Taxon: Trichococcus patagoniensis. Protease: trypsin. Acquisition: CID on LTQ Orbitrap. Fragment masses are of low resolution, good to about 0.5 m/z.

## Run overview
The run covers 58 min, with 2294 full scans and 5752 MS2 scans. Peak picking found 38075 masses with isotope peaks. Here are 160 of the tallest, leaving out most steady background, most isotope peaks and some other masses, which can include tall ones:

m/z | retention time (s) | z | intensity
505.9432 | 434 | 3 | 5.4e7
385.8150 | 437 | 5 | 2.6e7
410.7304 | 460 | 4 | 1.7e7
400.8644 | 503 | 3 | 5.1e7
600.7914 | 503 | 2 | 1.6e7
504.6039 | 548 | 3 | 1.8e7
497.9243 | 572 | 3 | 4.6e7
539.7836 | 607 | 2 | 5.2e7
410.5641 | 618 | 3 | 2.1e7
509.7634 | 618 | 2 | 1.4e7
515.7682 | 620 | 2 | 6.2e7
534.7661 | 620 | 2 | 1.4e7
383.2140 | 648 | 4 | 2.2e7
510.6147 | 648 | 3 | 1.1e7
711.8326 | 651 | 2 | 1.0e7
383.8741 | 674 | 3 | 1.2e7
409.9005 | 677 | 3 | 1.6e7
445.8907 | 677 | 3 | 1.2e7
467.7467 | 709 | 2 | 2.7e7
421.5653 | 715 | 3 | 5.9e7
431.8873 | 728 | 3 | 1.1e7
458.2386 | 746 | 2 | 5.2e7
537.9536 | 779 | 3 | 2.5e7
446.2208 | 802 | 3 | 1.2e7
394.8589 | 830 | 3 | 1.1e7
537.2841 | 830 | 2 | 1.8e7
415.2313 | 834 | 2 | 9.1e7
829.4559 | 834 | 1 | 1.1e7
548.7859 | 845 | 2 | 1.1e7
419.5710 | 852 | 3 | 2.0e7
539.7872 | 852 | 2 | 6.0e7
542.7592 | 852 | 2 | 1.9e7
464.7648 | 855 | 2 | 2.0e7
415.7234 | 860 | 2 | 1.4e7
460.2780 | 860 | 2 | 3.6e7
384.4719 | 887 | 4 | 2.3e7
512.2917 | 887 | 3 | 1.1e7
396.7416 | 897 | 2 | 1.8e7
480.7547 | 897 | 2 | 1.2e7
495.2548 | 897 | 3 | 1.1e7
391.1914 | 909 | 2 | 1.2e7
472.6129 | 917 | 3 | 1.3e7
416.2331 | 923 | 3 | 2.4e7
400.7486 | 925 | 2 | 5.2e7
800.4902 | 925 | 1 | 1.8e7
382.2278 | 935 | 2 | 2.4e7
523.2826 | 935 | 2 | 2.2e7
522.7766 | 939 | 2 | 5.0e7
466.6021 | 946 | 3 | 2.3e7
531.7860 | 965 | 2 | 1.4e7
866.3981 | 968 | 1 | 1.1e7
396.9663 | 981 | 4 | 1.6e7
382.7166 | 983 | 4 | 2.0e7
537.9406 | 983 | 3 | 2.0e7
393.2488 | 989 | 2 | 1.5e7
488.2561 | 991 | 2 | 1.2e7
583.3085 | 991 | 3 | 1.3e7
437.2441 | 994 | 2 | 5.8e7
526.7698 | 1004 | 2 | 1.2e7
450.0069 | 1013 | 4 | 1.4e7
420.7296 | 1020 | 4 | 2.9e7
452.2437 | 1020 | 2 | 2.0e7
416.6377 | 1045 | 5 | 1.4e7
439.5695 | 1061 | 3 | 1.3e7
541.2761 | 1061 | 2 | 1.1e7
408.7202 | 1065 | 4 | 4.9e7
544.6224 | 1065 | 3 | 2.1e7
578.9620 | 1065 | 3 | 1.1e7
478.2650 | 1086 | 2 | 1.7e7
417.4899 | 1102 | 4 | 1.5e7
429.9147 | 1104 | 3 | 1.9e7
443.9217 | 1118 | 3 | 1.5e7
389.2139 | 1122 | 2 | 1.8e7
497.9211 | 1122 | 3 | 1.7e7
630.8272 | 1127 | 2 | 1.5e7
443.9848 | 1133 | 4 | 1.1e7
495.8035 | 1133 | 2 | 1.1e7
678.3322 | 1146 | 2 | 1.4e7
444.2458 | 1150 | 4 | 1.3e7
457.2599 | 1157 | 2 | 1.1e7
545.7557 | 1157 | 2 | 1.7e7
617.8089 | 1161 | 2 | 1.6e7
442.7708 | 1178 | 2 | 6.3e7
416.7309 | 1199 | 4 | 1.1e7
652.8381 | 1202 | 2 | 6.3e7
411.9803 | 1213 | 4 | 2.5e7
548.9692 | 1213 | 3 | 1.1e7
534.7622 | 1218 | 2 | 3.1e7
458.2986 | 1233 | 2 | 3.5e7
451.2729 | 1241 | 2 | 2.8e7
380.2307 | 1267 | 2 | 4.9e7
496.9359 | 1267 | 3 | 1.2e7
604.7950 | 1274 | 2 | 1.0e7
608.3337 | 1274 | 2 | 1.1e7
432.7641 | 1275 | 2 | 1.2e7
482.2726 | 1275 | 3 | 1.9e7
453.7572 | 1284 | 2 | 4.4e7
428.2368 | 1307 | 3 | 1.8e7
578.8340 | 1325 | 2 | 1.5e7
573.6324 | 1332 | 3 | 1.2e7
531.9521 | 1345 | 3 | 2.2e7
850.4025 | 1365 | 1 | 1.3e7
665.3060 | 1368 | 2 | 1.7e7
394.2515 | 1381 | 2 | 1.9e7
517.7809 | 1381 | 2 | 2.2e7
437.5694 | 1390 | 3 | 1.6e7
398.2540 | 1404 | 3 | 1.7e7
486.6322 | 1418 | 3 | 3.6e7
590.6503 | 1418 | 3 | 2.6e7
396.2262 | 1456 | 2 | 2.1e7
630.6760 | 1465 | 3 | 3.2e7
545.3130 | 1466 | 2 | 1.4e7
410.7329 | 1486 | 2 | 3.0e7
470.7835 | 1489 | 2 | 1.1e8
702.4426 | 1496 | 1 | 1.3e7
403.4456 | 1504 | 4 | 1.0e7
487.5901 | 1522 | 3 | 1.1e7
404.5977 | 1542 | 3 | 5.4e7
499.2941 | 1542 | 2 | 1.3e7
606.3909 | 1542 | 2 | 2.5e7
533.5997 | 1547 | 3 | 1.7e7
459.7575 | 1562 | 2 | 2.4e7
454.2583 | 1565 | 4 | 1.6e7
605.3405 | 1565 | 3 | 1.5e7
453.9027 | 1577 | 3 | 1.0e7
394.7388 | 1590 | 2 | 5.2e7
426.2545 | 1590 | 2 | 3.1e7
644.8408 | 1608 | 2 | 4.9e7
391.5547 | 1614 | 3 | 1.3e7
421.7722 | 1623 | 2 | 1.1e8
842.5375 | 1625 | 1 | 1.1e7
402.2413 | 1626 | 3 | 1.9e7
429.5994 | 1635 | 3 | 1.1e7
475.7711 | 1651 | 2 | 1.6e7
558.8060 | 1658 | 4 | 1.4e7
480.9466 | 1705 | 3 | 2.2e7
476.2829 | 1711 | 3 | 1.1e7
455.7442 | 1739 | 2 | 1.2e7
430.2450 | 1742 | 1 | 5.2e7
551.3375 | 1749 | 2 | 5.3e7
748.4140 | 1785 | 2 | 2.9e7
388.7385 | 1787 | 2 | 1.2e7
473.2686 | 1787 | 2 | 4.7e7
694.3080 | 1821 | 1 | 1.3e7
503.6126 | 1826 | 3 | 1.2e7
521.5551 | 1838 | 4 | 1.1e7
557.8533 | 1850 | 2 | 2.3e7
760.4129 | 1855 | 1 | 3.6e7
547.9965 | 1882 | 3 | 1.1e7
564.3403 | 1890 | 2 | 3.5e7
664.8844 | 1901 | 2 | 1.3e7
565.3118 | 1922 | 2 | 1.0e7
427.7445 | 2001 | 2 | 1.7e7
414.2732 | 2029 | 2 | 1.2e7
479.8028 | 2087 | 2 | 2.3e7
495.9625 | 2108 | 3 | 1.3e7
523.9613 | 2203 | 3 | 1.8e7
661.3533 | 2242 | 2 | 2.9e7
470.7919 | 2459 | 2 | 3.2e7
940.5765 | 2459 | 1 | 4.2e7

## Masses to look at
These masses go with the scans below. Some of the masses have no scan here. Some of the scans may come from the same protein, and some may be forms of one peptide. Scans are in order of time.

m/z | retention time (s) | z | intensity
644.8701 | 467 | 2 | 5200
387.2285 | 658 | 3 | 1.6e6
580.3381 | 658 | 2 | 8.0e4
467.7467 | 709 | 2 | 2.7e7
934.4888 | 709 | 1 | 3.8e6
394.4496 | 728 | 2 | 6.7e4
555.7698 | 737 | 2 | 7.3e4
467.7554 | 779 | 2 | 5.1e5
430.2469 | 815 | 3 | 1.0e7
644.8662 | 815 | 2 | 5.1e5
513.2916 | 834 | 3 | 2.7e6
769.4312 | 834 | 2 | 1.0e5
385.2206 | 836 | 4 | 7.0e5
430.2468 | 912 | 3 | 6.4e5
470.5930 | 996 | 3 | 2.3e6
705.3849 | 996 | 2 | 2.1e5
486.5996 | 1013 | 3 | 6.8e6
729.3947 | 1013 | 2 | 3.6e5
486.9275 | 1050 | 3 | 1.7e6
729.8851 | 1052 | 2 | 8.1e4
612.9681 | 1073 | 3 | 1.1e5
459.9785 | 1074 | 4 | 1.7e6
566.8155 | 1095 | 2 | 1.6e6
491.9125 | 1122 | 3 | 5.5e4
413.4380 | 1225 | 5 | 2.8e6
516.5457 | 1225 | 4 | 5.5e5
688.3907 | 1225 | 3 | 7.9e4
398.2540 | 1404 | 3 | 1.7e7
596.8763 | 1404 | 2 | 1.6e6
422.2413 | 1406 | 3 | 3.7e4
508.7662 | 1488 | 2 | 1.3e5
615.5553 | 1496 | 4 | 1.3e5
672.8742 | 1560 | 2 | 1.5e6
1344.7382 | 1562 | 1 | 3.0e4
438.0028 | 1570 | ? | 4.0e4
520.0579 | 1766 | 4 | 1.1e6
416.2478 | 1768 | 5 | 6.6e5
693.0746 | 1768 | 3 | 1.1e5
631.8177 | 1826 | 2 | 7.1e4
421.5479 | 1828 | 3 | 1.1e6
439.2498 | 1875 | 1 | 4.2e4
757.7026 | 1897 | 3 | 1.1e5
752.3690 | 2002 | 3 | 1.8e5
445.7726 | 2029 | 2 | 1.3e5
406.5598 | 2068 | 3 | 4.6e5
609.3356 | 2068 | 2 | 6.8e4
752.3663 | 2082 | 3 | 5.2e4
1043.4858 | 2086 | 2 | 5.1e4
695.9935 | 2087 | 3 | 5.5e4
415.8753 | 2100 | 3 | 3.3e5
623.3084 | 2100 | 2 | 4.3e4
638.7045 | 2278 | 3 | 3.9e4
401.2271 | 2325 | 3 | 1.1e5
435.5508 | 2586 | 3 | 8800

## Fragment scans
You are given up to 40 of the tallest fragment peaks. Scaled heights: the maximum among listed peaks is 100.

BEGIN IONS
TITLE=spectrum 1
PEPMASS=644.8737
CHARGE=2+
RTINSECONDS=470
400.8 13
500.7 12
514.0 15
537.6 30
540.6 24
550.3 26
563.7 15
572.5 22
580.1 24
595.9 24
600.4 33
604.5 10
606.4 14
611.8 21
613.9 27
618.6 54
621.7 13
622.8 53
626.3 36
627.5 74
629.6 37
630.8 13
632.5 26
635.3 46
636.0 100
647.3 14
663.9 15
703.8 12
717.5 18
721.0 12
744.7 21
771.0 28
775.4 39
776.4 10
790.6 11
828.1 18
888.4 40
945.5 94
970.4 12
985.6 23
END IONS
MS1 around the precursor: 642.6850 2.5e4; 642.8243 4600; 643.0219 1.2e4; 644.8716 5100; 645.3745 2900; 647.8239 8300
Possible peptides:
1. SGAKGIKTQVSGR (confidence 0.99)
Explained peaks: y6+ 647.3; y7+ 775.4; y8+ 888.4; y9+ 945.5; b10+ 970.4; parent-H2O++ 636.0; y7+ M+1 776.4

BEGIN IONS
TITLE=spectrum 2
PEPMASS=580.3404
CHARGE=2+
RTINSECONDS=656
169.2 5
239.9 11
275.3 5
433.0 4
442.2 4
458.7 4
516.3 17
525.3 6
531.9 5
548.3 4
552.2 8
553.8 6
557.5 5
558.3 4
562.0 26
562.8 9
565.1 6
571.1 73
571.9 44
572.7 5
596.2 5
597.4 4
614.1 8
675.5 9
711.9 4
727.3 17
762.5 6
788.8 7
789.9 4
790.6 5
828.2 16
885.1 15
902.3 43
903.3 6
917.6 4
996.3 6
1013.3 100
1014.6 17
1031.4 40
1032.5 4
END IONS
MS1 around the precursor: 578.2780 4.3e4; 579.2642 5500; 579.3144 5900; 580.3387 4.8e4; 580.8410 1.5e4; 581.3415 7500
Possible peptides:
1. KELNELTGKK (confidence 0.99)
Explained peaks: y4+ 433.0; y8+ 902.3; y9+ 1031.4; y9++ 516.3; b5+ 614.1; b6+ 727.3; b7+ 828.2; b8+ 885.1; b9+ 1013.3; b2-H2O+ 239.9; b5-H2O+ 596.2; b9-NH3+ 996.3; parent-H2O++ 571.1; y8+ M+1 903.3; y9+ M+1 1032.5

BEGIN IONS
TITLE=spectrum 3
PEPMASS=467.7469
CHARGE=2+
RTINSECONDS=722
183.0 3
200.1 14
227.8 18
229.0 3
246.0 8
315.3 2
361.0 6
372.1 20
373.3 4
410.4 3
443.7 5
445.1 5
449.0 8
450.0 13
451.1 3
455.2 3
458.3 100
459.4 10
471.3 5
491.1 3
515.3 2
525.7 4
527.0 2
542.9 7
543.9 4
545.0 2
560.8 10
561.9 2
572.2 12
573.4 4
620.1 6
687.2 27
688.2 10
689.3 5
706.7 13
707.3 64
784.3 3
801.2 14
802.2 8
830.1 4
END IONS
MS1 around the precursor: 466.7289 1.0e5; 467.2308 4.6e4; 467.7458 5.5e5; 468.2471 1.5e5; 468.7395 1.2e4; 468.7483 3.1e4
Possible peptides:
1. NLSEASVSK (confidence 0.95)
Explained peaks: y5+ 491.1; y5++ 246.0; y6+ 620.1; y7+ 707.3; b2+ 227.8; a2+ 200.1; parent-H2O++ 458.3

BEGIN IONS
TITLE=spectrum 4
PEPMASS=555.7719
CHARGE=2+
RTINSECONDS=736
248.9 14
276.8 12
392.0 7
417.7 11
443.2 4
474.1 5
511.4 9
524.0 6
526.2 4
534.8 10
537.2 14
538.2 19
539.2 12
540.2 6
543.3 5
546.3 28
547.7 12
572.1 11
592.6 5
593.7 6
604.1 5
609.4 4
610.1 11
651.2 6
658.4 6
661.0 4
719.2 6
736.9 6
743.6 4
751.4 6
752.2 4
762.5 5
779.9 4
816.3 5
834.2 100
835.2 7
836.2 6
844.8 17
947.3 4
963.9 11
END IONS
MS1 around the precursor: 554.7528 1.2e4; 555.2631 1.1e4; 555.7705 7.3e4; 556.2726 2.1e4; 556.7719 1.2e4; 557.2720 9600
Possible peptides:
1. YLDDDDKVK (confidence 0.98)
Explained peaks: y6+ 719.2; y7+ 834.2; y7++ 417.7; y8+ 947.3; b2+ 276.8; b3+ 392.0; y7-H2O+ 816.3; a2+ 248.9; y7+ M+1 835.2

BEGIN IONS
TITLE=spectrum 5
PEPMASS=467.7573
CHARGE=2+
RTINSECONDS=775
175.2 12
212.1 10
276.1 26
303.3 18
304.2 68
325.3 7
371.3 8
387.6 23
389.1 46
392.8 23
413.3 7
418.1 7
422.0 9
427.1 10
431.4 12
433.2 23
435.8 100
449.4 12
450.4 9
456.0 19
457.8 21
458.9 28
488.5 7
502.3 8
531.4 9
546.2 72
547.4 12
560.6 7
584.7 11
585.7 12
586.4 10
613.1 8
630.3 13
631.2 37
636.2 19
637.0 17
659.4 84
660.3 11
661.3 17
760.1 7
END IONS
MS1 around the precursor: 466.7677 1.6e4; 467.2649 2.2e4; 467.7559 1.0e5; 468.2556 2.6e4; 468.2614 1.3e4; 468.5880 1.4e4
Possible peptides:
1. M[Oxidation]KLLEER (confidence 0.98)
Explained peaks: y1+ 175.2; y2+ 304.2; y3+ 433.2; y4+ 546.2; y5+ 659.4; b2+ 276.1; b3+ 389.1; b4+ 502.3; b5+ 631.2; b3-H2O+ 371.3; parent-H2O++ 458.9; y4+ M+1 547.4; y5+ M+1 660.3

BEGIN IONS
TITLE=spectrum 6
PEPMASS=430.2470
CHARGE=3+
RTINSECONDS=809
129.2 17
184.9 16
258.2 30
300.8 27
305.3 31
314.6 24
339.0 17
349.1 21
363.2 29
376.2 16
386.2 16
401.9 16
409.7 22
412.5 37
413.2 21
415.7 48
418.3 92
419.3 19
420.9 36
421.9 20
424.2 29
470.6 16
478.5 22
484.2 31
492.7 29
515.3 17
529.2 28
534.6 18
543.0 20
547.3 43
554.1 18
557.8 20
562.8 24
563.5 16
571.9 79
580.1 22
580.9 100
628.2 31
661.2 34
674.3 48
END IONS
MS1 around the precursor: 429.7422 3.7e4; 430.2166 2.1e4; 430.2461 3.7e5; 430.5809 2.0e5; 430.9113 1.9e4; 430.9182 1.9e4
Possible peptides:
1. TRKELNELTGK (confidence 0.99)
Explained peaks: y3+ 305.3; y4+ 418.3; y5+ 547.3; y6+ 661.2; b2+ 258.2; b3+ 386.2; b4+ 515.3; b5+ 628.2; b5++ 314.6; b8++ 492.7; b10++ 571.9; y4+ M+1 419.3

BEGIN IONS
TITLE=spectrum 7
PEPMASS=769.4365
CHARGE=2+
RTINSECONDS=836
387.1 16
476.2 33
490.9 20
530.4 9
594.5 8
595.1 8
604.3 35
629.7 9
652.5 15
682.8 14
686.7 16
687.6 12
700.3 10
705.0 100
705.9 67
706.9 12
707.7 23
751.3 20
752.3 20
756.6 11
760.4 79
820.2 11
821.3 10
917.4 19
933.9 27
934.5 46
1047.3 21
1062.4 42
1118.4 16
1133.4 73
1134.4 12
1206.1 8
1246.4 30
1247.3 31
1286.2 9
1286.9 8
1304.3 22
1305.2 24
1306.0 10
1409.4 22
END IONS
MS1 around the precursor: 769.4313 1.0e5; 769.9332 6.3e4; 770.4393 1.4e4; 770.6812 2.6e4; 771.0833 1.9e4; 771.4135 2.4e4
Possible peptides:
1. KYIAKNLSEASVSK (confidence 0.99)
Explained peaks: y5+ 490.9; y8+ 820.2; y9+ 934.5; y10+ 1062.4; y11+ 1133.4; y12+ 1246.4; y13+ 1409.4; y13++ 705.0; b4+ 476.2; b5+ 604.3; b9+ 1047.3; b10+ 1118.4; b12+ 1304.3; b3-H2O+ 387.1; b6-H2O+ 700.3; parent-H2O++ 760.4; y11+ M+1 1134.4

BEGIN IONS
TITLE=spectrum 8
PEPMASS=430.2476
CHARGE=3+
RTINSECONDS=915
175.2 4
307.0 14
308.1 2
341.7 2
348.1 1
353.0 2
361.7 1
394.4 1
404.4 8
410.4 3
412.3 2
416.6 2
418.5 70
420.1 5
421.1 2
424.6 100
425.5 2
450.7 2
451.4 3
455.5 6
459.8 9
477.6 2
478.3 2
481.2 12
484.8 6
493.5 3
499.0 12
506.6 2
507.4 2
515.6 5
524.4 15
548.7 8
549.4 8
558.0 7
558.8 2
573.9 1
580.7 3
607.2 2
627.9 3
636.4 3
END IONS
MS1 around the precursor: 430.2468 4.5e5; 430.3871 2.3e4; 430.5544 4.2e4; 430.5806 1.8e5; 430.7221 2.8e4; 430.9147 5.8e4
Possible peptides:
1. QLENRVAFRR (confidence 0.99)
Explained peaks: y1+ 175.2; y4+ 549.4; y7++ 459.8; y7+++ 307.0; y8++ 524.4; b9++ 558.0; parent-H2O+++ 424.6

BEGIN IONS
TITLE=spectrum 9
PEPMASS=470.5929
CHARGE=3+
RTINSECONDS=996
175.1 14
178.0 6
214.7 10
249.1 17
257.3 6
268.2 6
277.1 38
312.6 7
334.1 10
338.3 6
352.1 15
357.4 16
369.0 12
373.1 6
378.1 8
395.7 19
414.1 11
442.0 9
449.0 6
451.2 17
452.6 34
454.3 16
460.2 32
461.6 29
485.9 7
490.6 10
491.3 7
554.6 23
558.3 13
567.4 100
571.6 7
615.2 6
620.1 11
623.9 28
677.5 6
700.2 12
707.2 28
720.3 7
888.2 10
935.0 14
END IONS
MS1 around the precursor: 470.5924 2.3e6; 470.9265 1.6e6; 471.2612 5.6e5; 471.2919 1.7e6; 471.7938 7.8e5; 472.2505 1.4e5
Compared with scan 3, the neutral mass is about 475.28 Da heavier. Shared peaks include scan 3's y5+, y6+ and y7+.
Possible peptides:
1. YIAKNLSEASVSK (confidence 0.90)
Explained peaks: y5+ 491.3; y6+ 620.1; y7+ 707.2; y11++ 567.4; y12++ 623.9; b2+ 277.1; b6++ 352.1; b7++ 395.7; b8++ 460.2; y11-H2O++ 558.3; b8-H2O++ 451.2; a2+ 249.1

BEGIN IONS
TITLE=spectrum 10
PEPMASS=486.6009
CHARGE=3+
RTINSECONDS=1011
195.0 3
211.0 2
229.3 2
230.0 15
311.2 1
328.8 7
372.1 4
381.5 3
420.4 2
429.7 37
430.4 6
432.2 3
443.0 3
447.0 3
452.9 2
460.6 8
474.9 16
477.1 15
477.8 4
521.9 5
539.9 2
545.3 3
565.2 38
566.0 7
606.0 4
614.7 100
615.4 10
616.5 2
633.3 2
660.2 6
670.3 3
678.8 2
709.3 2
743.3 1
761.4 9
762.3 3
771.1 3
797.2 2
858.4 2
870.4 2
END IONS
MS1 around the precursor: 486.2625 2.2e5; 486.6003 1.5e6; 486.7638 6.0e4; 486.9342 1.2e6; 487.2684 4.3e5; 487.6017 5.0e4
Possible peptides:
1. TQVSGRLNGADIAR (confidence 0.90)
Explained peaks: y5+ 545.3; y10++ 521.9; y11++ 565.2; y12++ 614.7; y13++ 678.8; b2+ 230.0

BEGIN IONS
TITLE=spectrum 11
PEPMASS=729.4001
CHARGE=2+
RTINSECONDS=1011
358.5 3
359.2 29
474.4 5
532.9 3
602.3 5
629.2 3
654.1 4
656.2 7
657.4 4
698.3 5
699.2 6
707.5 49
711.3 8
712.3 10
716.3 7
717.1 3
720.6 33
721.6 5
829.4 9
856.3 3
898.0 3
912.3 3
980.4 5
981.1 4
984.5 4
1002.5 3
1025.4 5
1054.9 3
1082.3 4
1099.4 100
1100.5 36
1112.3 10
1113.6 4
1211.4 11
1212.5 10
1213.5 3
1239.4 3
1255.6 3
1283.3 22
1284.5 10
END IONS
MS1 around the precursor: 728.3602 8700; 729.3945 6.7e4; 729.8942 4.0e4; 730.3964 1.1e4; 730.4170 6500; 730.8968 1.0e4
Possible peptides:
1. TQVSGRLNGADIAR (confidence 0.99)
Explained peaks: y3+ 359.2; y6+ 602.3; y7+ 716.3; y8+ 829.4; b6+ 629.2; b8+ 856.3; b10+ 984.5; b11+ 1099.4; y7-H2O+ 698.3; y7-NH3+ 699.2; y10-NH3+ 1025.4; a13+ 1255.6; parent-H2O++ 720.6; y7+ M+1 717.1; b11+ M+1 1100.5

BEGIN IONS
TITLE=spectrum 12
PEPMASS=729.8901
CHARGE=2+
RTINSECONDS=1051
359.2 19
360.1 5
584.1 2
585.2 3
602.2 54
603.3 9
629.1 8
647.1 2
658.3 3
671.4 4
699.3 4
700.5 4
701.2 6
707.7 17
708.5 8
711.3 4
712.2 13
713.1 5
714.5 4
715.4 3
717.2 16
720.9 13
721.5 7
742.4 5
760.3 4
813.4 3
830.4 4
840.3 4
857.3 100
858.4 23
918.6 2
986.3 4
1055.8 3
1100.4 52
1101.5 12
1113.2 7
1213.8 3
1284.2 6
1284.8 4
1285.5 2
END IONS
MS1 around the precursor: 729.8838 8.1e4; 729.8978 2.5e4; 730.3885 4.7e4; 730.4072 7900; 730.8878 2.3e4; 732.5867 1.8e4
Compared with scan 11, the neutral mass is about 0.98 Da heavier. Shared peaks include scan 11's b6+, y3+ and y6+.
Possible peptides:
1. TQVSGRLN[Deamidated]GADIAR (confidence 0.99)
Explained peaks: y3+ 359.2; y6+ 602.2; y7+ 717.2; y8+ 830.4; y9+ 986.3; b6+ 629.1; b7+ 742.4; b8+ 857.3; b11+ 1100.4; y6-NH3+ 585.2; y7-H2O+ 699.3; y8-NH3+ 813.4; b8-NH3+ 840.3; parent-H2O++ 720.9; y3+ M+1 360.1; y6+ M+1 603.3; b8+ M+1 858.4; b11+ M+1 1101.5

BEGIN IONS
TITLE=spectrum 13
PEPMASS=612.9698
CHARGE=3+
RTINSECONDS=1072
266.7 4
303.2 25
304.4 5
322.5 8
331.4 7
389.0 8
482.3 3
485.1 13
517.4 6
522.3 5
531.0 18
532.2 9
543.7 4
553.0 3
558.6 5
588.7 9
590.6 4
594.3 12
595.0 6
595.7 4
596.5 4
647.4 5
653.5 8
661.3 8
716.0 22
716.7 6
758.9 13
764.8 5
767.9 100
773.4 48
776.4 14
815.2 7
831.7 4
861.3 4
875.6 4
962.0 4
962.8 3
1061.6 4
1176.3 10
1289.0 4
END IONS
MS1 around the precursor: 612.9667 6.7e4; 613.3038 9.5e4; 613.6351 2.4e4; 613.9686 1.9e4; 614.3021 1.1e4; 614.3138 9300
Possible peptides:
1. YKDHGTLFVDEGGDKR (confidence 0.99)
Explained peaks: y2+ 303.2; y5++ 266.7; y6+ 661.3; y7+ 776.4; y12++ 647.4; y13++ 716.0; y14++ 773.4; b7+ 815.2; b9+ 1061.6; b9++ 531.0; b10+ 1176.3; b10++ 588.7; b11++ 653.5; b14++ 767.9; b15++ 831.7; b9-H2O++ 522.3; b14-H2O++ 758.9; y7++ or b3-H2O+ 389.0

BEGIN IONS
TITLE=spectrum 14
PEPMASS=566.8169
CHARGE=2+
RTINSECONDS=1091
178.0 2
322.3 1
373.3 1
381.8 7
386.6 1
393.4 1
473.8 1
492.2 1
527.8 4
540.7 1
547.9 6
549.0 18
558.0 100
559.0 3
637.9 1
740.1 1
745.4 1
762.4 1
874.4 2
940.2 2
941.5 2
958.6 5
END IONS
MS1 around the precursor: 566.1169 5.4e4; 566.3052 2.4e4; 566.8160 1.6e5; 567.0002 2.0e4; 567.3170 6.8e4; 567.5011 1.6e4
Possible peptides:
1. QLENRVAFR (confidence 0.99)
Explained peaks: y6++ 381.8; b8+ 958.6; b8-NH3+ 941.5; parent-H2O++ 558.0

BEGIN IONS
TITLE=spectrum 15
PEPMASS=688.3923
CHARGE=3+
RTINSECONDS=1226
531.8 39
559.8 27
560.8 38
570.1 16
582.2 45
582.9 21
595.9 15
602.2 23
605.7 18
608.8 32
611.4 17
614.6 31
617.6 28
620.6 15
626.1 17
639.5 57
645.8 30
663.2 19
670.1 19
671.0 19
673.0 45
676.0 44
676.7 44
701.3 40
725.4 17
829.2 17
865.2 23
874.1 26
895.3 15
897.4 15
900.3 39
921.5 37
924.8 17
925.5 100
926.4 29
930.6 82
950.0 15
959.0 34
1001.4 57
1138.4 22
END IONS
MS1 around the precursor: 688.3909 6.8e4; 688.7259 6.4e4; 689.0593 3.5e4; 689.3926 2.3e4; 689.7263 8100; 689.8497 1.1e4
Possible peptides:
1. AANRVNVSIHTAKPGMVIGK (confidence 0.99)
Explained peaks: y7+ 701.3; y8+ 829.2; y9+ 900.3; y10+ 1001.4; y11+ 1138.4; y11++ 570.1; y13++ 670.1; b7+ 725.4; b9+ 925.5; b10++ 531.8; b11++ 582.2; b17++ 874.1; b18++ 930.6; b18+++ 620.6; b19++ 959.0; b19+++ 639.5; b12-H2O++ 608.8; b18-H2O++ 921.5; b19-H2O++ 950.0; b6+ or y12++ 626.1; b9+ M+1 926.4

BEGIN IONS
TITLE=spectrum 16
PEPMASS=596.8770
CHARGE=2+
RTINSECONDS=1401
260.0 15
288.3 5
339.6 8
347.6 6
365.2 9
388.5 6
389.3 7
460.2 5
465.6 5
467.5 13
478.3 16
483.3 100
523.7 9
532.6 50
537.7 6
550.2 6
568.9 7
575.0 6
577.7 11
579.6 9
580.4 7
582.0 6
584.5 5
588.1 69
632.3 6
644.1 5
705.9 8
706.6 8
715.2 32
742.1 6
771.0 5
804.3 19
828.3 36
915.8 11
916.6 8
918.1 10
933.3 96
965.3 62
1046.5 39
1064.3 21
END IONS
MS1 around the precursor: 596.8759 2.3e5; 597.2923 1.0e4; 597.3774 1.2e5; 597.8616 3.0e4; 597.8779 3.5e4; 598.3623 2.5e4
Possible peptides:
1. KVHINIVEIK (confidence 0.99)
Explained peaks: y2+ 260.0; y6+ 715.2; y7+ 828.3; y8+ 965.3; y8++ 483.3; y9+ 1064.3; y9++ 532.6; b3+ 365.2; b4+ 478.3; b7+ 804.3; b8+ 933.3; b8++ 467.5; b9+ 1046.5; b4-H2O+ 460.2; b9++ or y9-H2O++ 523.7; parent-H2O++ 588.1

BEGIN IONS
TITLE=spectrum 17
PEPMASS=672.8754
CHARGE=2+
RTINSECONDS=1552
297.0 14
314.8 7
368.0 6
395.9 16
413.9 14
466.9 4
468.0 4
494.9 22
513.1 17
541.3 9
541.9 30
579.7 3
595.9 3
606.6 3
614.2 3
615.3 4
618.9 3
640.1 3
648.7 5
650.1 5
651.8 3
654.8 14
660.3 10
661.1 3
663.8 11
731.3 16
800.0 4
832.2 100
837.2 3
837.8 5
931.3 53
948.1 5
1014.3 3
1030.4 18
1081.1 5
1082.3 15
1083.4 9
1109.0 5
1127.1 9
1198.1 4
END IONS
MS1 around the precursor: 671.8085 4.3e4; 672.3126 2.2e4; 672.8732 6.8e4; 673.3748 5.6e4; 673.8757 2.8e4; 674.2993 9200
Possible peptides:
1. EGQVVTADTLIAK (confidence 0.99)
Explained peaks: y6+ 660.3; y7+ 731.3; y8+ 832.2; y9+ 931.3; y10+ 1030.4; y11++ 579.7; b3+ 314.8; b4+ 413.9; b5+ 513.1; b6+ 614.2; b10+ 1014.3; b3-H2O+ 297.0; b4-H2O+ 395.9; b6-H2O+ 595.9; parent-H2O++ 663.8; y6+ M+1 661.1

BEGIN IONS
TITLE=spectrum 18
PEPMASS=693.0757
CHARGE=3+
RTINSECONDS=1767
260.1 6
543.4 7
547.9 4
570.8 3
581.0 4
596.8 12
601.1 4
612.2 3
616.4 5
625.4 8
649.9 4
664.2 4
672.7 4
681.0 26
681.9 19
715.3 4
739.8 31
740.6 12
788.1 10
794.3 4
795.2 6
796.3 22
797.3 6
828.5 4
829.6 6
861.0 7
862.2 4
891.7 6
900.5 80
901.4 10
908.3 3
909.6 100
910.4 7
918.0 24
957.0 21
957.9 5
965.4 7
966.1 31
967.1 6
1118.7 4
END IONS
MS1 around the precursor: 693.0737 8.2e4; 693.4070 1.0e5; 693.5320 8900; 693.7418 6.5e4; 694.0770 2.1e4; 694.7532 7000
Compared with scan 16, this peptide measures about 884.47 Da heavier. Shared peaks include scan 16's y2+, y6+ and y7+. Shifted by that mass, divided by the ion's charge: that scan's b8++ to 909.6 (b16++ here).
Possible peptides:
1. ELNELTGKKVHINIVEIK (confidence 0.99)
Explained peaks: y2+ 260.1; y6+ 715.3; y7+ 828.5; y10++ 596.8; y13++ 739.8; y14++ 796.3; y15++ 861.0; y16++ 918.0; b11++ 625.4; b16++ 909.6; b17++ 966.1; b10-H2O++ 547.9; b11-H2O++ 616.4; b16-H2O++ 900.5; b17-H2O++ 957.0

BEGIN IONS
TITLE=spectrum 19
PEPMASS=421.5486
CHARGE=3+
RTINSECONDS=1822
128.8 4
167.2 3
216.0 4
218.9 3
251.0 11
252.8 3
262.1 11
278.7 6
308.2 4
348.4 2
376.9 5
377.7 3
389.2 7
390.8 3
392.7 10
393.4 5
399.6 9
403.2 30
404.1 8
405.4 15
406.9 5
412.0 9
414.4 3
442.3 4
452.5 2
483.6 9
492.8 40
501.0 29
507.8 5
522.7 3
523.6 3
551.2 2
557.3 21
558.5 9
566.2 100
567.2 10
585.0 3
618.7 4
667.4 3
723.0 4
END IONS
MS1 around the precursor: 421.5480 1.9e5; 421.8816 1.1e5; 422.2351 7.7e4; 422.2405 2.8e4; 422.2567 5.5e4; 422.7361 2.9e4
Possible peptides:
1. MFGFFKKDDK (confidence 0.99)
Explained peaks: y2+ 262.1; y6++ 390.8; y8++ 492.8; y9++ 566.2; b8++ 501.0; y8-H2O++ 483.6; y9-H2O++ 557.3; a2+ 251.0

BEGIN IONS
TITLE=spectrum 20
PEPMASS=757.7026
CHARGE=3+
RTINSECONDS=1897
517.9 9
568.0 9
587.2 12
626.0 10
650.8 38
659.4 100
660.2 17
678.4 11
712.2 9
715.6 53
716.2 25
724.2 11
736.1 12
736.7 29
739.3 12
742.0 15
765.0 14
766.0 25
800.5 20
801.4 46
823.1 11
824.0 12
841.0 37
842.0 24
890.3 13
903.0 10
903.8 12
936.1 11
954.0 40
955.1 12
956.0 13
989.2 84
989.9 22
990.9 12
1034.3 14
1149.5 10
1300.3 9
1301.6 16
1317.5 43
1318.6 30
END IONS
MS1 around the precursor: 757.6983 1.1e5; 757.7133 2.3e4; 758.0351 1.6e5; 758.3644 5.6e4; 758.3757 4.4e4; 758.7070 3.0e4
Possible peptides:
1. M[Oxidation]M[Oxidation]GDGFAVIPADGNIYSPAKGK (confidence 0.90)
Explained peaks: y6+ 587.2; y11+ 1149.5; y13+ 1317.5; y13++ 659.4; y14++ 715.6; y15++ 765.0; y16++ 801.4; y18++ 903.0; y20++ 989.2; b7+ 742.0; b8+ 841.0; b9+ 954.0; b8-H2O+ 823.1; b9-H2O+ 936.1; y10+ or b20++ 1034.3; b8+ M+1 842.0; b9+ M+1 955.1; y13+ M+1 1318.6

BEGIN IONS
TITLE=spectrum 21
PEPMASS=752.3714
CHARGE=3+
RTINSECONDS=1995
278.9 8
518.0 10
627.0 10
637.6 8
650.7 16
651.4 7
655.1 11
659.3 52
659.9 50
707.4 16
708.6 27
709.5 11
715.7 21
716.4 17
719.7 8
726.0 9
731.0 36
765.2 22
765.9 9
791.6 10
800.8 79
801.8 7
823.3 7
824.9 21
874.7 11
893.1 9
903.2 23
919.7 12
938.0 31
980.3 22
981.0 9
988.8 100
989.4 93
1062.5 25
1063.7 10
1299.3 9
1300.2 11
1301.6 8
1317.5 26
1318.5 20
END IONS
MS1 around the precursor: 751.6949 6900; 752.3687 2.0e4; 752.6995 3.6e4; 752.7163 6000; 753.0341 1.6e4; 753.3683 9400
Against scan 20, the neutral mass is about 15.99 Da lighter. Recurring here: that scan's y13+, y13++, y14++, y15++, y18++ and y20++. Moved by the same mass: that scan's b7+ to 726.0, b8+ to 824.9, b9+ to 938.0.
Possible peptides:
1. MM[Oxidation]GDGFAVIPADGNIYSPAKGK (confidence 0.80)
2. M[Oxidation]MGDGFAVIPADGNIYSPAKGK (confidence 0.10)
Same sequence; the site is what is uncertain.
Explained peaks (first sequence): y13+ 1317.5; y13++ 659.3; y14++ 715.7; y15++ 765.2; y16++ 800.8; y17++ 874.7; y18++ 903.2; y20++ 988.8; y21++ 1062.5; y21+++ 708.6; b2+ 278.9; b6+ 655.1; b7+ 726.0; b8+ 824.9; b9+ 938.0; a6+ 627.0; b10++ or y10++ 518.0; y13+ M+1 1318.5

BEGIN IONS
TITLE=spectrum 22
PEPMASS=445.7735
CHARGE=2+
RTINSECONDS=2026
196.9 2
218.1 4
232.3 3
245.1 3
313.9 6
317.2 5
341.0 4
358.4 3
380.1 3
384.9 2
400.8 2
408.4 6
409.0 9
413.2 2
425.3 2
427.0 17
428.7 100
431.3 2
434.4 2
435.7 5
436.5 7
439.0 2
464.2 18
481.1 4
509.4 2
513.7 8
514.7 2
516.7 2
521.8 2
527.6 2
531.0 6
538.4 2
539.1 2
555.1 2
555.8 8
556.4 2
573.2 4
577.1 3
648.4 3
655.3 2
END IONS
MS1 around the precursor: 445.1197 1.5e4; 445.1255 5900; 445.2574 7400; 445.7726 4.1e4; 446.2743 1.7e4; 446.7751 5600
Possible peptides:
1. EIALFVAK (confidence 0.99)
Explained peaks: y2+ 218.1; y3+ 317.2; y4+ 464.2; y6+ 648.4; b4+ 427.0; b4-H2O+ 409.0; b6-H2O+ 655.3

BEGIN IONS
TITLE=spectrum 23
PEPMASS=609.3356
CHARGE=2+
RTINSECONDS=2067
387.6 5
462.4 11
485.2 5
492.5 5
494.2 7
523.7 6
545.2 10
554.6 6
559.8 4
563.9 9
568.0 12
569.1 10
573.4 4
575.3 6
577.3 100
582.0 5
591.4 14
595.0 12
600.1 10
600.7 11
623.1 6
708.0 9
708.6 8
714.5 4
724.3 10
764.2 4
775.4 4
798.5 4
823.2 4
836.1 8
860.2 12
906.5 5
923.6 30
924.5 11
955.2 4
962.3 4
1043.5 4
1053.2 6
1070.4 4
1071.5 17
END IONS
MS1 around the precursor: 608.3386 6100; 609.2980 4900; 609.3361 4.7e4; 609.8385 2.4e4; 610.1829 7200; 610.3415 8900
Possible peptides:
1. M[Oxidation]FSKLTSLFK (confidence 0.99)
Explained peaks: y4+ 494.2; y6+ 708.6; y8+ 923.6; y8++ 462.4; b5+ 623.1; b6+ 724.3; b9+ 1071.5; y5-H2O+ 577.3; a9+ 1043.5; parent-H2O++ 600.1

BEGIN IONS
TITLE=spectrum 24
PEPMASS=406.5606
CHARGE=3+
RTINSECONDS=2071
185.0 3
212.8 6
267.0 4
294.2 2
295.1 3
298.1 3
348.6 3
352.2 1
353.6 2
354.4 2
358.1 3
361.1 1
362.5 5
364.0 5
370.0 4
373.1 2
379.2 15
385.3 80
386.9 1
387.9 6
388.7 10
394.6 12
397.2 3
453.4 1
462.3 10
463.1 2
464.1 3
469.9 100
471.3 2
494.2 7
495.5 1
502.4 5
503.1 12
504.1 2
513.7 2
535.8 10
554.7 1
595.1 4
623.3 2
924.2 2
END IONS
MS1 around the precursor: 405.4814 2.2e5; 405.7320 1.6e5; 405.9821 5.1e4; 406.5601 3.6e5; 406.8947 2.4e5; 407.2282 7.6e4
Possible peptides:
1. M[Oxidation]FSKLTSLFK (confidence 0.90)
Explained peaks: y2+ 294.2; y4+ 494.2; y5+ 595.1; y5++ 298.1; y8++ 462.3; y9++ 535.8; b2+ 295.1; b6++ 362.5; b3-H2O+ 364.0; b7-H2O++ 397.2; a2+ 267.0

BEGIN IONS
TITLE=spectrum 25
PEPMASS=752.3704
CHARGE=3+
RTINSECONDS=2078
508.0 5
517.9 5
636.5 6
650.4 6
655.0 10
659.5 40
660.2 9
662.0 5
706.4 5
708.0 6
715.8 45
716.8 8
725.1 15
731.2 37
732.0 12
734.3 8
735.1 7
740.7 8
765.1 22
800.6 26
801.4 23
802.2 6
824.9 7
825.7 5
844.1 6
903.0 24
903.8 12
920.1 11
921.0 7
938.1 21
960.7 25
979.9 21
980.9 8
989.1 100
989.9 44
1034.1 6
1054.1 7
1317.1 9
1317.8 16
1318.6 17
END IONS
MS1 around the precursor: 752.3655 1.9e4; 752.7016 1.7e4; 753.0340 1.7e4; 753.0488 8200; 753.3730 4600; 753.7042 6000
Possible peptides:
1. M[Oxidation]MGDGFAVIPADGNIYSPAKGK (confidence 0.45)
2. MM[Oxidation]GDGFAVIPADGNIYSPAKGK (confidence 0.45)
Same sequence; the site is what is uncertain.
Explained peaks (first sequence): y13++ 659.5; y14++ 715.8; y15++ 765.1; y16++ 800.6; y18++ 903.0; y19++ 960.7; y20++ 989.1; b5+ 508.0; b6+ 655.0; b9+ 938.1; y20-H2O++ 979.9; b7-H2O+ 708.0; b9-H2O+ 920.1; b9-H2O+ M+1 921.0

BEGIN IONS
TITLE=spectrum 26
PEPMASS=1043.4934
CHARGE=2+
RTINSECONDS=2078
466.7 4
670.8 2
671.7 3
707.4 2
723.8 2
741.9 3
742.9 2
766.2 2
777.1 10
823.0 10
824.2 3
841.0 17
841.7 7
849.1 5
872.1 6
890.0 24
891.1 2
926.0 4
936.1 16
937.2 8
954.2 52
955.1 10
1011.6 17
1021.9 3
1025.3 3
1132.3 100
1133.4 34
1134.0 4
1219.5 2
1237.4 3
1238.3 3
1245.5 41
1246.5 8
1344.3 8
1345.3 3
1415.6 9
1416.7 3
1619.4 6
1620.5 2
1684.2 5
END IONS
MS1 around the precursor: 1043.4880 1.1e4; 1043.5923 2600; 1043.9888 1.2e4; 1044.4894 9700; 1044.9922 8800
Compared with scan 20, this peptide measures about 185.11 Da lighter. Recurring here: that scan's b7+, b8+ and b9+. Moved by the same mass: that scan's y13+ to 1132.3 (y11+ here).
Possible peptides:
1. M[Oxidation]M[Oxidation]GDGFAVIPADGNIYSPAK (confidence 0.90)
Explained peaks: y8+ 849.1; y11+ 1132.3; y12+ 1245.5; y13+ 1344.3; y14+ 1415.6; y16+ 1619.4; b4+ 466.7; b6+ 670.8; b7+ 741.9; b8+ 841.0; b9+ 954.2; b12+ 1237.4; b7-H2O+ 723.8; b8-H2O+ 823.0; b9-H2O+ 936.1; a9+ 926.0; b8-H2O+ M+1 824.2; b9-H2O+ M+1 937.2; b9+ M+1 955.1; y11+ M+1 1133.4; y12+ M+1 1246.5; y13+ M+1 1345.3; y14+ M+1 1416.7; y16+ M+1 1620.5

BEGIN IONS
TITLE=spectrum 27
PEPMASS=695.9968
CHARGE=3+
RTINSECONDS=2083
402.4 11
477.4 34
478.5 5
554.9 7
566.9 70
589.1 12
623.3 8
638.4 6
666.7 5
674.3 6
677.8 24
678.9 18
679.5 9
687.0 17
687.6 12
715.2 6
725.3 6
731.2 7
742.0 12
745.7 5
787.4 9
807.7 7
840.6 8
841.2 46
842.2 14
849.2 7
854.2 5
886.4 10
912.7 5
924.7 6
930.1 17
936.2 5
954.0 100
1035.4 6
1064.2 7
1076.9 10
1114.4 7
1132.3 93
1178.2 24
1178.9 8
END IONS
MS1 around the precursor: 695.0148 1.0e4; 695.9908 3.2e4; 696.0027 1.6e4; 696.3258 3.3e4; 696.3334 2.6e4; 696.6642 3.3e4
The same neutral mass as scan 26, at another charge and at about the same time. The peaks in common include scan 26's b7+, b8+, b9+, y8+ and y11+.
Possible peptides:
1. M[Oxidation]M[Oxidation]GDGFAVIPADGNIYSPAK (confidence 0.90)
Explained peaks: y8+ 849.2; y10+ 1035.4; y11+ 1132.3; y11++ 566.9; y12++ 623.3; b7+ 742.0; b8+ 841.2; b9+ 954.0; b17++ 886.4; y11-H2O+ 1114.4; b9-H2O+ 936.2; b8+ M+1 842.2

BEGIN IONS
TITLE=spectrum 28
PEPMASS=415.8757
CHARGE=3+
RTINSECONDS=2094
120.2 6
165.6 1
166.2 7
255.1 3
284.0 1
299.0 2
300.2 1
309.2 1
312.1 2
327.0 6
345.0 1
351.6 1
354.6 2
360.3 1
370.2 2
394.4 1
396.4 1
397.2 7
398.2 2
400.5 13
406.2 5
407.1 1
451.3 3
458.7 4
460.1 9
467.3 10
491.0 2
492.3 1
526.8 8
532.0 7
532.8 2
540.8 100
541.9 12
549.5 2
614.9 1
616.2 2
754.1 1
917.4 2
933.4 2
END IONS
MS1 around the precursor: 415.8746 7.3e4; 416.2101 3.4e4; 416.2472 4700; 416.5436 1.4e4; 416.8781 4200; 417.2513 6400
Possible peptides:
1. YYVHRVDFF (confidence 0.99)
Explained peaks: y1+ 166.2; y7++ 460.1; b2+ 327.0; b7++ 467.3; b8++ 540.8; y4-H2O++ 255.1; y7-H2O++ 451.3; b6-H2O++ 400.5; b8-H2O++ 532.0; a2+ 299.0; imm. F 120.2

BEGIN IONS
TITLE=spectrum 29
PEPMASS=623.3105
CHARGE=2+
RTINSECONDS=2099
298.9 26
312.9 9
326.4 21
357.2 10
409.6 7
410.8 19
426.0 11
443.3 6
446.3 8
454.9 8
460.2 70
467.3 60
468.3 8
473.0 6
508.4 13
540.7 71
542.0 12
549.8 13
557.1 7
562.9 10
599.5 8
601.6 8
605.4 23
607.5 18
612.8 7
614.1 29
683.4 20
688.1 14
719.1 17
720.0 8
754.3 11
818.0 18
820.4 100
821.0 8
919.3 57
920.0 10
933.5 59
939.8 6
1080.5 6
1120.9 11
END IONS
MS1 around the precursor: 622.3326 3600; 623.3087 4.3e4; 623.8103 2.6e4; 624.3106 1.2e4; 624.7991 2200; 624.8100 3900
Same neutral mass as scan 28, in a different charge state and at about the same time. The peaks in common include scan 28's b7++, b8++ and y7++.
Possible peptides:
1. YYVHRVDFF (confidence 0.99)
Explained peaks: y2+ 312.9; y6+ 820.4; y6++ 410.8; y7+ 919.3; y7++ 460.2; y8++ 542.0; b3+ 426.0; b4+ 562.9; b5+ 719.1; b6+ 818.0; b6++ 409.6; b7+ 933.5; b7++ 467.3; b8+ 1080.5; b8++ 540.7; a2+ 298.9; parent-H2O++ 614.1; b5+ M+1 720.0

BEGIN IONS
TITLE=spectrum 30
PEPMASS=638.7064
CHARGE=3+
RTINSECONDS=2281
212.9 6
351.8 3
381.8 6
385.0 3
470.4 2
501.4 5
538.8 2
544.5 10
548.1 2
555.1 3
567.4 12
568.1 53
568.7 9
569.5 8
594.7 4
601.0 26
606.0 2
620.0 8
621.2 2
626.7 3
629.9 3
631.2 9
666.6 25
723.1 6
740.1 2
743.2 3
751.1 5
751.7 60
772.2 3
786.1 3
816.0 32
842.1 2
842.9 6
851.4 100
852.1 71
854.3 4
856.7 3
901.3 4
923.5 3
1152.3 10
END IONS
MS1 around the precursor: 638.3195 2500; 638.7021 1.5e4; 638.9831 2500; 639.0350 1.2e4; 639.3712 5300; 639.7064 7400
Possible peptides:
1. LVAEGIAKQLENRVAFR (confidence 0.99)
Explained peaks: y6++ 381.8; y10++ 631.2; y11++ 666.6; y12++ 723.1; y13++ 751.7; y13+++ 501.4; y14++ 816.0; y14+++ 544.5; y15++ 851.4; y16++ 901.3; y16+++ 601.0; b5+ 470.4; y15+++ or b11-H2O++ 568.1

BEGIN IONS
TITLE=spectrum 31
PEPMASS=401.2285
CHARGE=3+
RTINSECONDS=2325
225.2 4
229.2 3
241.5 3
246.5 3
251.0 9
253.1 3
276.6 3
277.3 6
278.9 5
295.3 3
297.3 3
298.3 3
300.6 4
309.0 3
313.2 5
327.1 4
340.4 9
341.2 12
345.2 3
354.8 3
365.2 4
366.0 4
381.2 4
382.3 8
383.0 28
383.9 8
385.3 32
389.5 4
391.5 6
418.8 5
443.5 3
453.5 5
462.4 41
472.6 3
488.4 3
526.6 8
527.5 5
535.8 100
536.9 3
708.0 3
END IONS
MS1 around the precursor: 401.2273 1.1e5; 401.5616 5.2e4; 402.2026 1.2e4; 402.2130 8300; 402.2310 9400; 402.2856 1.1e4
Possible peptides:
1. MFSKLTSLFK (confidence 0.95)
Explained peaks: y7++ 418.8; y8++ 462.4; y9++ 535.8; a2+ 251.0

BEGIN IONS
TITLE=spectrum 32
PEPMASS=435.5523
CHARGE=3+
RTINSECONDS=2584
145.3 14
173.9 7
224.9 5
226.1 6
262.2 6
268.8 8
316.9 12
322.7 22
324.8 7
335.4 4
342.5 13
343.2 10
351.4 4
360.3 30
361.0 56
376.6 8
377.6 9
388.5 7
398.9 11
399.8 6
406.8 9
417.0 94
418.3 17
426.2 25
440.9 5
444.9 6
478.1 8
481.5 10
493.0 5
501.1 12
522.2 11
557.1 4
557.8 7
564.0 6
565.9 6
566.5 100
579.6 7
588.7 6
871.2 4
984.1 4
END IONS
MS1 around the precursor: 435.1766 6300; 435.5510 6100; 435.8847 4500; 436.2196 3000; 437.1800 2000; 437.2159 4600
Against scan 19, this peptide measures about 42.01 Da heavier. Recurring here: scan 19's y2+, y8++ and y9++. Shifted by that mass, divided by the ion's charge: that scan's b8++ to 522.2.
Possible peptides:
1. [Acetyl]-MFGFFKKDDK (confidence 0.90)
Explained peaks: y2+ 262.2; y8++ 493.0; y9++ 566.5; b1+ 173.9; b8++ 522.2; b9++ 579.6; b3-H2O+ or y3-NH3+ 360.3

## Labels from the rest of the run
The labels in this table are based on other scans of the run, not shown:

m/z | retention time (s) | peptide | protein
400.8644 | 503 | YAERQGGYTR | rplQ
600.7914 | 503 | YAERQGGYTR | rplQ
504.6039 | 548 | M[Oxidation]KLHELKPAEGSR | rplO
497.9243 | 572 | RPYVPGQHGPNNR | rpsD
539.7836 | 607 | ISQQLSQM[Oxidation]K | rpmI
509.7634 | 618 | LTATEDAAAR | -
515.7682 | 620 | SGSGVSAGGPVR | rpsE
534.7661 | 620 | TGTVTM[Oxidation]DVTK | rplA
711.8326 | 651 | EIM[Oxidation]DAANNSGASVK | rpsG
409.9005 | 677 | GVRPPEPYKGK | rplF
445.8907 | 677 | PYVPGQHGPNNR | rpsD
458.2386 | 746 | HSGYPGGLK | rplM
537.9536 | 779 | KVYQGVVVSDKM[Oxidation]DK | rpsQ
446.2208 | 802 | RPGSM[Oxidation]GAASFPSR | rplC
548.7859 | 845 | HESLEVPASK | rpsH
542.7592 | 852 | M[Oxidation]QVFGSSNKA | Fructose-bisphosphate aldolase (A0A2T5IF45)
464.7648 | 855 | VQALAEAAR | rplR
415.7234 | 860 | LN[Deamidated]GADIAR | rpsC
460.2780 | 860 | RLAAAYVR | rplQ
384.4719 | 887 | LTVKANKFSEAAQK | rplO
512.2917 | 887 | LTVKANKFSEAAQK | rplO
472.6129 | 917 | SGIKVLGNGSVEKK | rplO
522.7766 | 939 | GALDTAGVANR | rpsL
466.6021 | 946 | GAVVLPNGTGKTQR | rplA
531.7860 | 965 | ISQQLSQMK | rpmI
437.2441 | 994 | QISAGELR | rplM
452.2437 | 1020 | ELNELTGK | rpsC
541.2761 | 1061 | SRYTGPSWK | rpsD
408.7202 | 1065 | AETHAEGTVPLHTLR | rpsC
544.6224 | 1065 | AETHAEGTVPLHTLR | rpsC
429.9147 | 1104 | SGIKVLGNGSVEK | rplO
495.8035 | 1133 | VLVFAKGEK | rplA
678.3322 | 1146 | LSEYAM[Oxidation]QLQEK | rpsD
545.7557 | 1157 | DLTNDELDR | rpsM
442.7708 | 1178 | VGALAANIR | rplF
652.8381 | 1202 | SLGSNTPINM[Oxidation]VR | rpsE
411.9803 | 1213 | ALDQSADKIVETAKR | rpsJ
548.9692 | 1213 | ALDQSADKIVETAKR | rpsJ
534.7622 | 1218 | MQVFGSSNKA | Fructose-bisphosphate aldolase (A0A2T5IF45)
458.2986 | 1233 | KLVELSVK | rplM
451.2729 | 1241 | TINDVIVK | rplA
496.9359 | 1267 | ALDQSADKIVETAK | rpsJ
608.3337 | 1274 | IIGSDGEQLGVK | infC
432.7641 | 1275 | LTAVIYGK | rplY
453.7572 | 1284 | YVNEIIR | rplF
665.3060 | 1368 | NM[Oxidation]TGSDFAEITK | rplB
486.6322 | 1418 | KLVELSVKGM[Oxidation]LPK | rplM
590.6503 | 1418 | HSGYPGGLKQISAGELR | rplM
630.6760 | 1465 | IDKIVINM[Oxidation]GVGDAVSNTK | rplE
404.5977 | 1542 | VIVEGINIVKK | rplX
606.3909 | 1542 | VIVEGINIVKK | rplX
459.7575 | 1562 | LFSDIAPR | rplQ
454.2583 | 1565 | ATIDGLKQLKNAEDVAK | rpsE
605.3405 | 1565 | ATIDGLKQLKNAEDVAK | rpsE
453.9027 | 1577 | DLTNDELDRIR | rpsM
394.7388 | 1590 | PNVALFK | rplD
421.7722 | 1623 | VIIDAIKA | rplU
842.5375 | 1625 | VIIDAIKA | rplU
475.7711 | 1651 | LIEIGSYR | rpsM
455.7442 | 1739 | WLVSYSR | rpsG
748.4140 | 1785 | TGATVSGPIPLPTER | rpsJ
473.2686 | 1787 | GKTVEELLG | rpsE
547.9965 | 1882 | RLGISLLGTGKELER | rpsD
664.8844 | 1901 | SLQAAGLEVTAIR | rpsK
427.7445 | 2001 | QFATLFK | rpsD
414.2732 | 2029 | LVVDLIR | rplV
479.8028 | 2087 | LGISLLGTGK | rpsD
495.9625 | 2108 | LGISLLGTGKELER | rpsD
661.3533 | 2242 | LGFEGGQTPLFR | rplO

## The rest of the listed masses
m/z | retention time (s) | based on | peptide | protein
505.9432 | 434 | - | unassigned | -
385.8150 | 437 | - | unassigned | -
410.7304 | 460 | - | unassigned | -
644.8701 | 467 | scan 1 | SGAKGIKTQVSGR | rpsC
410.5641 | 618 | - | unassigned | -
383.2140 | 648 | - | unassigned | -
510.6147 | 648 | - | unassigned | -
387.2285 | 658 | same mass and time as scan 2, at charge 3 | KELNELTGKK | rpsC
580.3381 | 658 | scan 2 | KELNELTGKK | rpsC
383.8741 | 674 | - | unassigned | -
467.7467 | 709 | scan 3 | NLSEASVSK | rpsC
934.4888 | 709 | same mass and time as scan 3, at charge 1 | NLSEASVSK | rpsC
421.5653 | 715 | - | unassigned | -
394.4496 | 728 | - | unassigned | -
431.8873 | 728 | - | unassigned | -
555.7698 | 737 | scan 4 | YLDDDDKVK | Uncharacterized protein (A0A2T5ILN5)
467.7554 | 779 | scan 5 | M[Oxidation]KLLEER | xpt
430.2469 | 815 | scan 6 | TRKELNELTGK | rpsC
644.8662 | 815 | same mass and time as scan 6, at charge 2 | TRKELNELTGK | rpsC
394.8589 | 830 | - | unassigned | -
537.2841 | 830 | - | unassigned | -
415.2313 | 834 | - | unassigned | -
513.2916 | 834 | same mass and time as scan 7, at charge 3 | KYIAKNLSEASVSK | rpsC
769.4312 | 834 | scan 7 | KYIAKNLSEASVSK | rpsC
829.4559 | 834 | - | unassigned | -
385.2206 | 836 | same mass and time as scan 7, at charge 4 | KYIAKNLSEASVSK | rpsC
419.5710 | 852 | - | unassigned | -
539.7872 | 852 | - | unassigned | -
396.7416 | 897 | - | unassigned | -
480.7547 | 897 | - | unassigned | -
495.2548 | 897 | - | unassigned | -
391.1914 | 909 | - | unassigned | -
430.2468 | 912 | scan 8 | QLENRVAFRR | rpsC
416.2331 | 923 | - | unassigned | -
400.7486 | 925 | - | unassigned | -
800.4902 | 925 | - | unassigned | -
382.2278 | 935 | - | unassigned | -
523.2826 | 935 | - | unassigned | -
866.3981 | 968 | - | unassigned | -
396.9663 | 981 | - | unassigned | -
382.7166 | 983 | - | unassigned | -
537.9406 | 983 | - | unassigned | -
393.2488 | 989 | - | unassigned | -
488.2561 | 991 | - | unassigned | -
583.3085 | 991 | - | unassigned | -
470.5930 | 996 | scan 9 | YIAKNLSEASVSK | rpsC
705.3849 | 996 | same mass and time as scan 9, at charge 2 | YIAKNLSEASVSK | rpsC
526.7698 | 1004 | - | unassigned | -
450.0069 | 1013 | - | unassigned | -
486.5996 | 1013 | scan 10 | TQVSGRLNGADIAR | rpsC
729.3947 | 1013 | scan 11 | TQVSGRLNGADIAR | rpsC
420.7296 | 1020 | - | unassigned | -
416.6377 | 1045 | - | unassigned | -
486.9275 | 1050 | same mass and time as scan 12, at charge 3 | TQVSGRLN[Deamidated]GADIAR | rpsC
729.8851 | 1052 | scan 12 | TQVSGRLN[Deamidated]GADIAR | rpsC
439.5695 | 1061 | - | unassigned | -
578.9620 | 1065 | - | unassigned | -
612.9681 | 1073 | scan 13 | YKDHGTLFVDEGGDKR | AsnC family transcriptional regulator (A0A2T5IPG7)
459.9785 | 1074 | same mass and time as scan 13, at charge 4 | YKDHGTLFVDEGGDKR | AsnC family transcriptional regulator (A0A2T5IPG7)
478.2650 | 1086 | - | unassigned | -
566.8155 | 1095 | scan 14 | QLENRVAFR | rpsC
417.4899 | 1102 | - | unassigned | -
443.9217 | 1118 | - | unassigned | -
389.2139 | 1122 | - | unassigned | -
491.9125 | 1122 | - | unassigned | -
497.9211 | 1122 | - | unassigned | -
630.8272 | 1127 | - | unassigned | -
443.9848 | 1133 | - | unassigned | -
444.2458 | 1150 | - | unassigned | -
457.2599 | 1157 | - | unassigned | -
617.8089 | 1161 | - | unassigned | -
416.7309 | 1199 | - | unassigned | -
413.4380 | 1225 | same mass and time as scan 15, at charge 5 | AANRVNVSIHTAKPGMVIGK | rpsC
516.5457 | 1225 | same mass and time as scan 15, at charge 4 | AANRVNVSIHTAKPGMVIGK | rpsC
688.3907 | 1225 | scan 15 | AANRVNVSIHTAKPGMVIGK | rpsC
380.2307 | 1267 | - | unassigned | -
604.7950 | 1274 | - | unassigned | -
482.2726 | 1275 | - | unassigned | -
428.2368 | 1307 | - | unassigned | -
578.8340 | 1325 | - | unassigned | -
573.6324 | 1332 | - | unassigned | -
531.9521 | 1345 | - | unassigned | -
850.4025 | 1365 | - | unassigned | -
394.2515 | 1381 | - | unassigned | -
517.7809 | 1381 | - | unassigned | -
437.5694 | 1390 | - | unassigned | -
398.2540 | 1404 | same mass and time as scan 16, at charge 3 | KVHINIVEIK | rpsC
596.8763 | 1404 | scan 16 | KVHINIVEIK | rpsC
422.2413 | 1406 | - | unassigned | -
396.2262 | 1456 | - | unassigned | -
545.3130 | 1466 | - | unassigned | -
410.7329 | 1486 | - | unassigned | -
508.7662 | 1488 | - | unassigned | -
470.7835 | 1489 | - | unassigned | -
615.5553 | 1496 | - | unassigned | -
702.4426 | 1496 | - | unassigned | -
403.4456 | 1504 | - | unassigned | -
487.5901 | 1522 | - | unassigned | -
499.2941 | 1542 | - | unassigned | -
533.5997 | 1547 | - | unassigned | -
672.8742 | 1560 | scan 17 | EGQVVTADTLIAK | PTS system glucose-specific IIA component (A0A2T5IN44)
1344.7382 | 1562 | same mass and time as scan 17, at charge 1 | EGQVVTADTLIAK | PTS system glucose-specific IIA component (A0A2T5IN44)
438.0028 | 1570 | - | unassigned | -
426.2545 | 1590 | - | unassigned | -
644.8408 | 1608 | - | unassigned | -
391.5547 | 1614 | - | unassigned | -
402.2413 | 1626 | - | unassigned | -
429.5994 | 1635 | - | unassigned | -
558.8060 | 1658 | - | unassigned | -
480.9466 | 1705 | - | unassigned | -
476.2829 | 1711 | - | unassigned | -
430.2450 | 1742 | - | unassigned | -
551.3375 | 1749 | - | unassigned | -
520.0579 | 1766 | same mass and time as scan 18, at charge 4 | ELNELTGKKVHINIVEIK | rpsC
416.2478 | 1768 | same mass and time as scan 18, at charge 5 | ELNELTGKKVHINIVEIK | rpsC
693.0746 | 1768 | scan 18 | ELNELTGKKVHINIVEIK | rpsC
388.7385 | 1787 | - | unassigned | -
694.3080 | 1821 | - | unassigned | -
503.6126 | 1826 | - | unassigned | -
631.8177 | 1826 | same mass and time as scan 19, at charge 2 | MFGFFKKDDK | PTS system glucose-specific IIA component (A0A2T5IN44)
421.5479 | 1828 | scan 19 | MFGFFKKDDK | PTS system glucose-specific IIA component (A0A2T5IN44)
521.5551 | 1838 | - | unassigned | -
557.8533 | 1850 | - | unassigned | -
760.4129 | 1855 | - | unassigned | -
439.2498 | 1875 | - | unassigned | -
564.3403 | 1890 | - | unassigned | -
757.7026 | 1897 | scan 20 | M[Oxidation]M[Oxidation]GDGFAVIPADGNIYSPAKGK | PTS system glucose-specific IIA component (A0A2T5IN44)
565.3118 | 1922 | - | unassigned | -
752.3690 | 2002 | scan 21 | MM[Oxidation]GDGFAVIPADGNIYSPAKGK (site uncertain) | PTS system glucose-specific IIA component (A0A2T5IN44)
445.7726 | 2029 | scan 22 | EIALFVAK | AsnC family transcriptional regulator (A0A2T5IPG7)
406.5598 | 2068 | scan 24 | M[Oxidation]FSKLTSLFK | Uncharacterized protein (A0A2T5ILN5)
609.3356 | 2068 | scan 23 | M[Oxidation]FSKLTSLFK | Uncharacterized protein (A0A2T5ILN5)
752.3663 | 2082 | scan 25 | M[Oxidation]MGDGFAVIPADGNIYSPAKGK (site uncertain) | PTS system glucose-specific IIA component (A0A2T5IN44)
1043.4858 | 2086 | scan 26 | M[Oxidation]M[Oxidation]GDGFAVIPADGNIYSPAK | PTS system glucose-specific IIA component (A0A2T5IN44)
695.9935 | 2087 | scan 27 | M[Oxidation]M[Oxidation]GDGFAVIPADGNIYSPAK | PTS system glucose-specific IIA component (A0A2T5IN44)
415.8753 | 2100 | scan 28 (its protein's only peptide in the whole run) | YYVHRVDFF | Galactose mutarotase-like enzyme (A0A2T5IKV4) (rests on one peptide)
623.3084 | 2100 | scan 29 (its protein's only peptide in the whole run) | YYVHRVDFF | Galactose mutarotase-like enzyme (A0A2T5IKV4) (rests on one peptide)
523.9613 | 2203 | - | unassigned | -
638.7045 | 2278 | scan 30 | LVAEGIAKQLENRVAFR | rpsC
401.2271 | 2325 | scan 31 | MFSKLTSLFK | Uncharacterized protein (A0A2T5ILN5)
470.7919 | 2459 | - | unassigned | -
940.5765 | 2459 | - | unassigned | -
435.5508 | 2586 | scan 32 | [Acetyl]-MFGFFKKDDK | PTS system glucose-specific IIA component (A0A2T5IN44)

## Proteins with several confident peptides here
- Scans 1, 2, 3, 6, 7, 8, 9, 10, 11, 12, 14, 15, 16, 18 and 30: 13 peptides of Small ribosomal subunit protein uS3 (rpsC, A0A2T5IP89). These scans cover residues 40-53, 59-78, 86-106, 114-131 and 143-163 of its 218 residues.
- Scans 4, 23, 24 and 31: 2 peptides of Uncharacterized protein (C8U37_107110, A0A2T5ILN5). These scans cover residues 1-10 and 171-179 of its 196 residues.
- Scans 13 and 22: 2 peptides of AsnC family transcriptional regulator (C8U37_103101, A0A2T5IPG7). These scans cover residues 117-124 and 144-159 of its 164 residues.
- Scans 17, 19, 20, 21, 25, 26, 27 and 32: 4 peptides of PTS system glucose-specific IIA component (C8U37_105127, A0A2T5IN44). These scans cover residues 1-10, 44-65 and 108-120 of its 169 residues.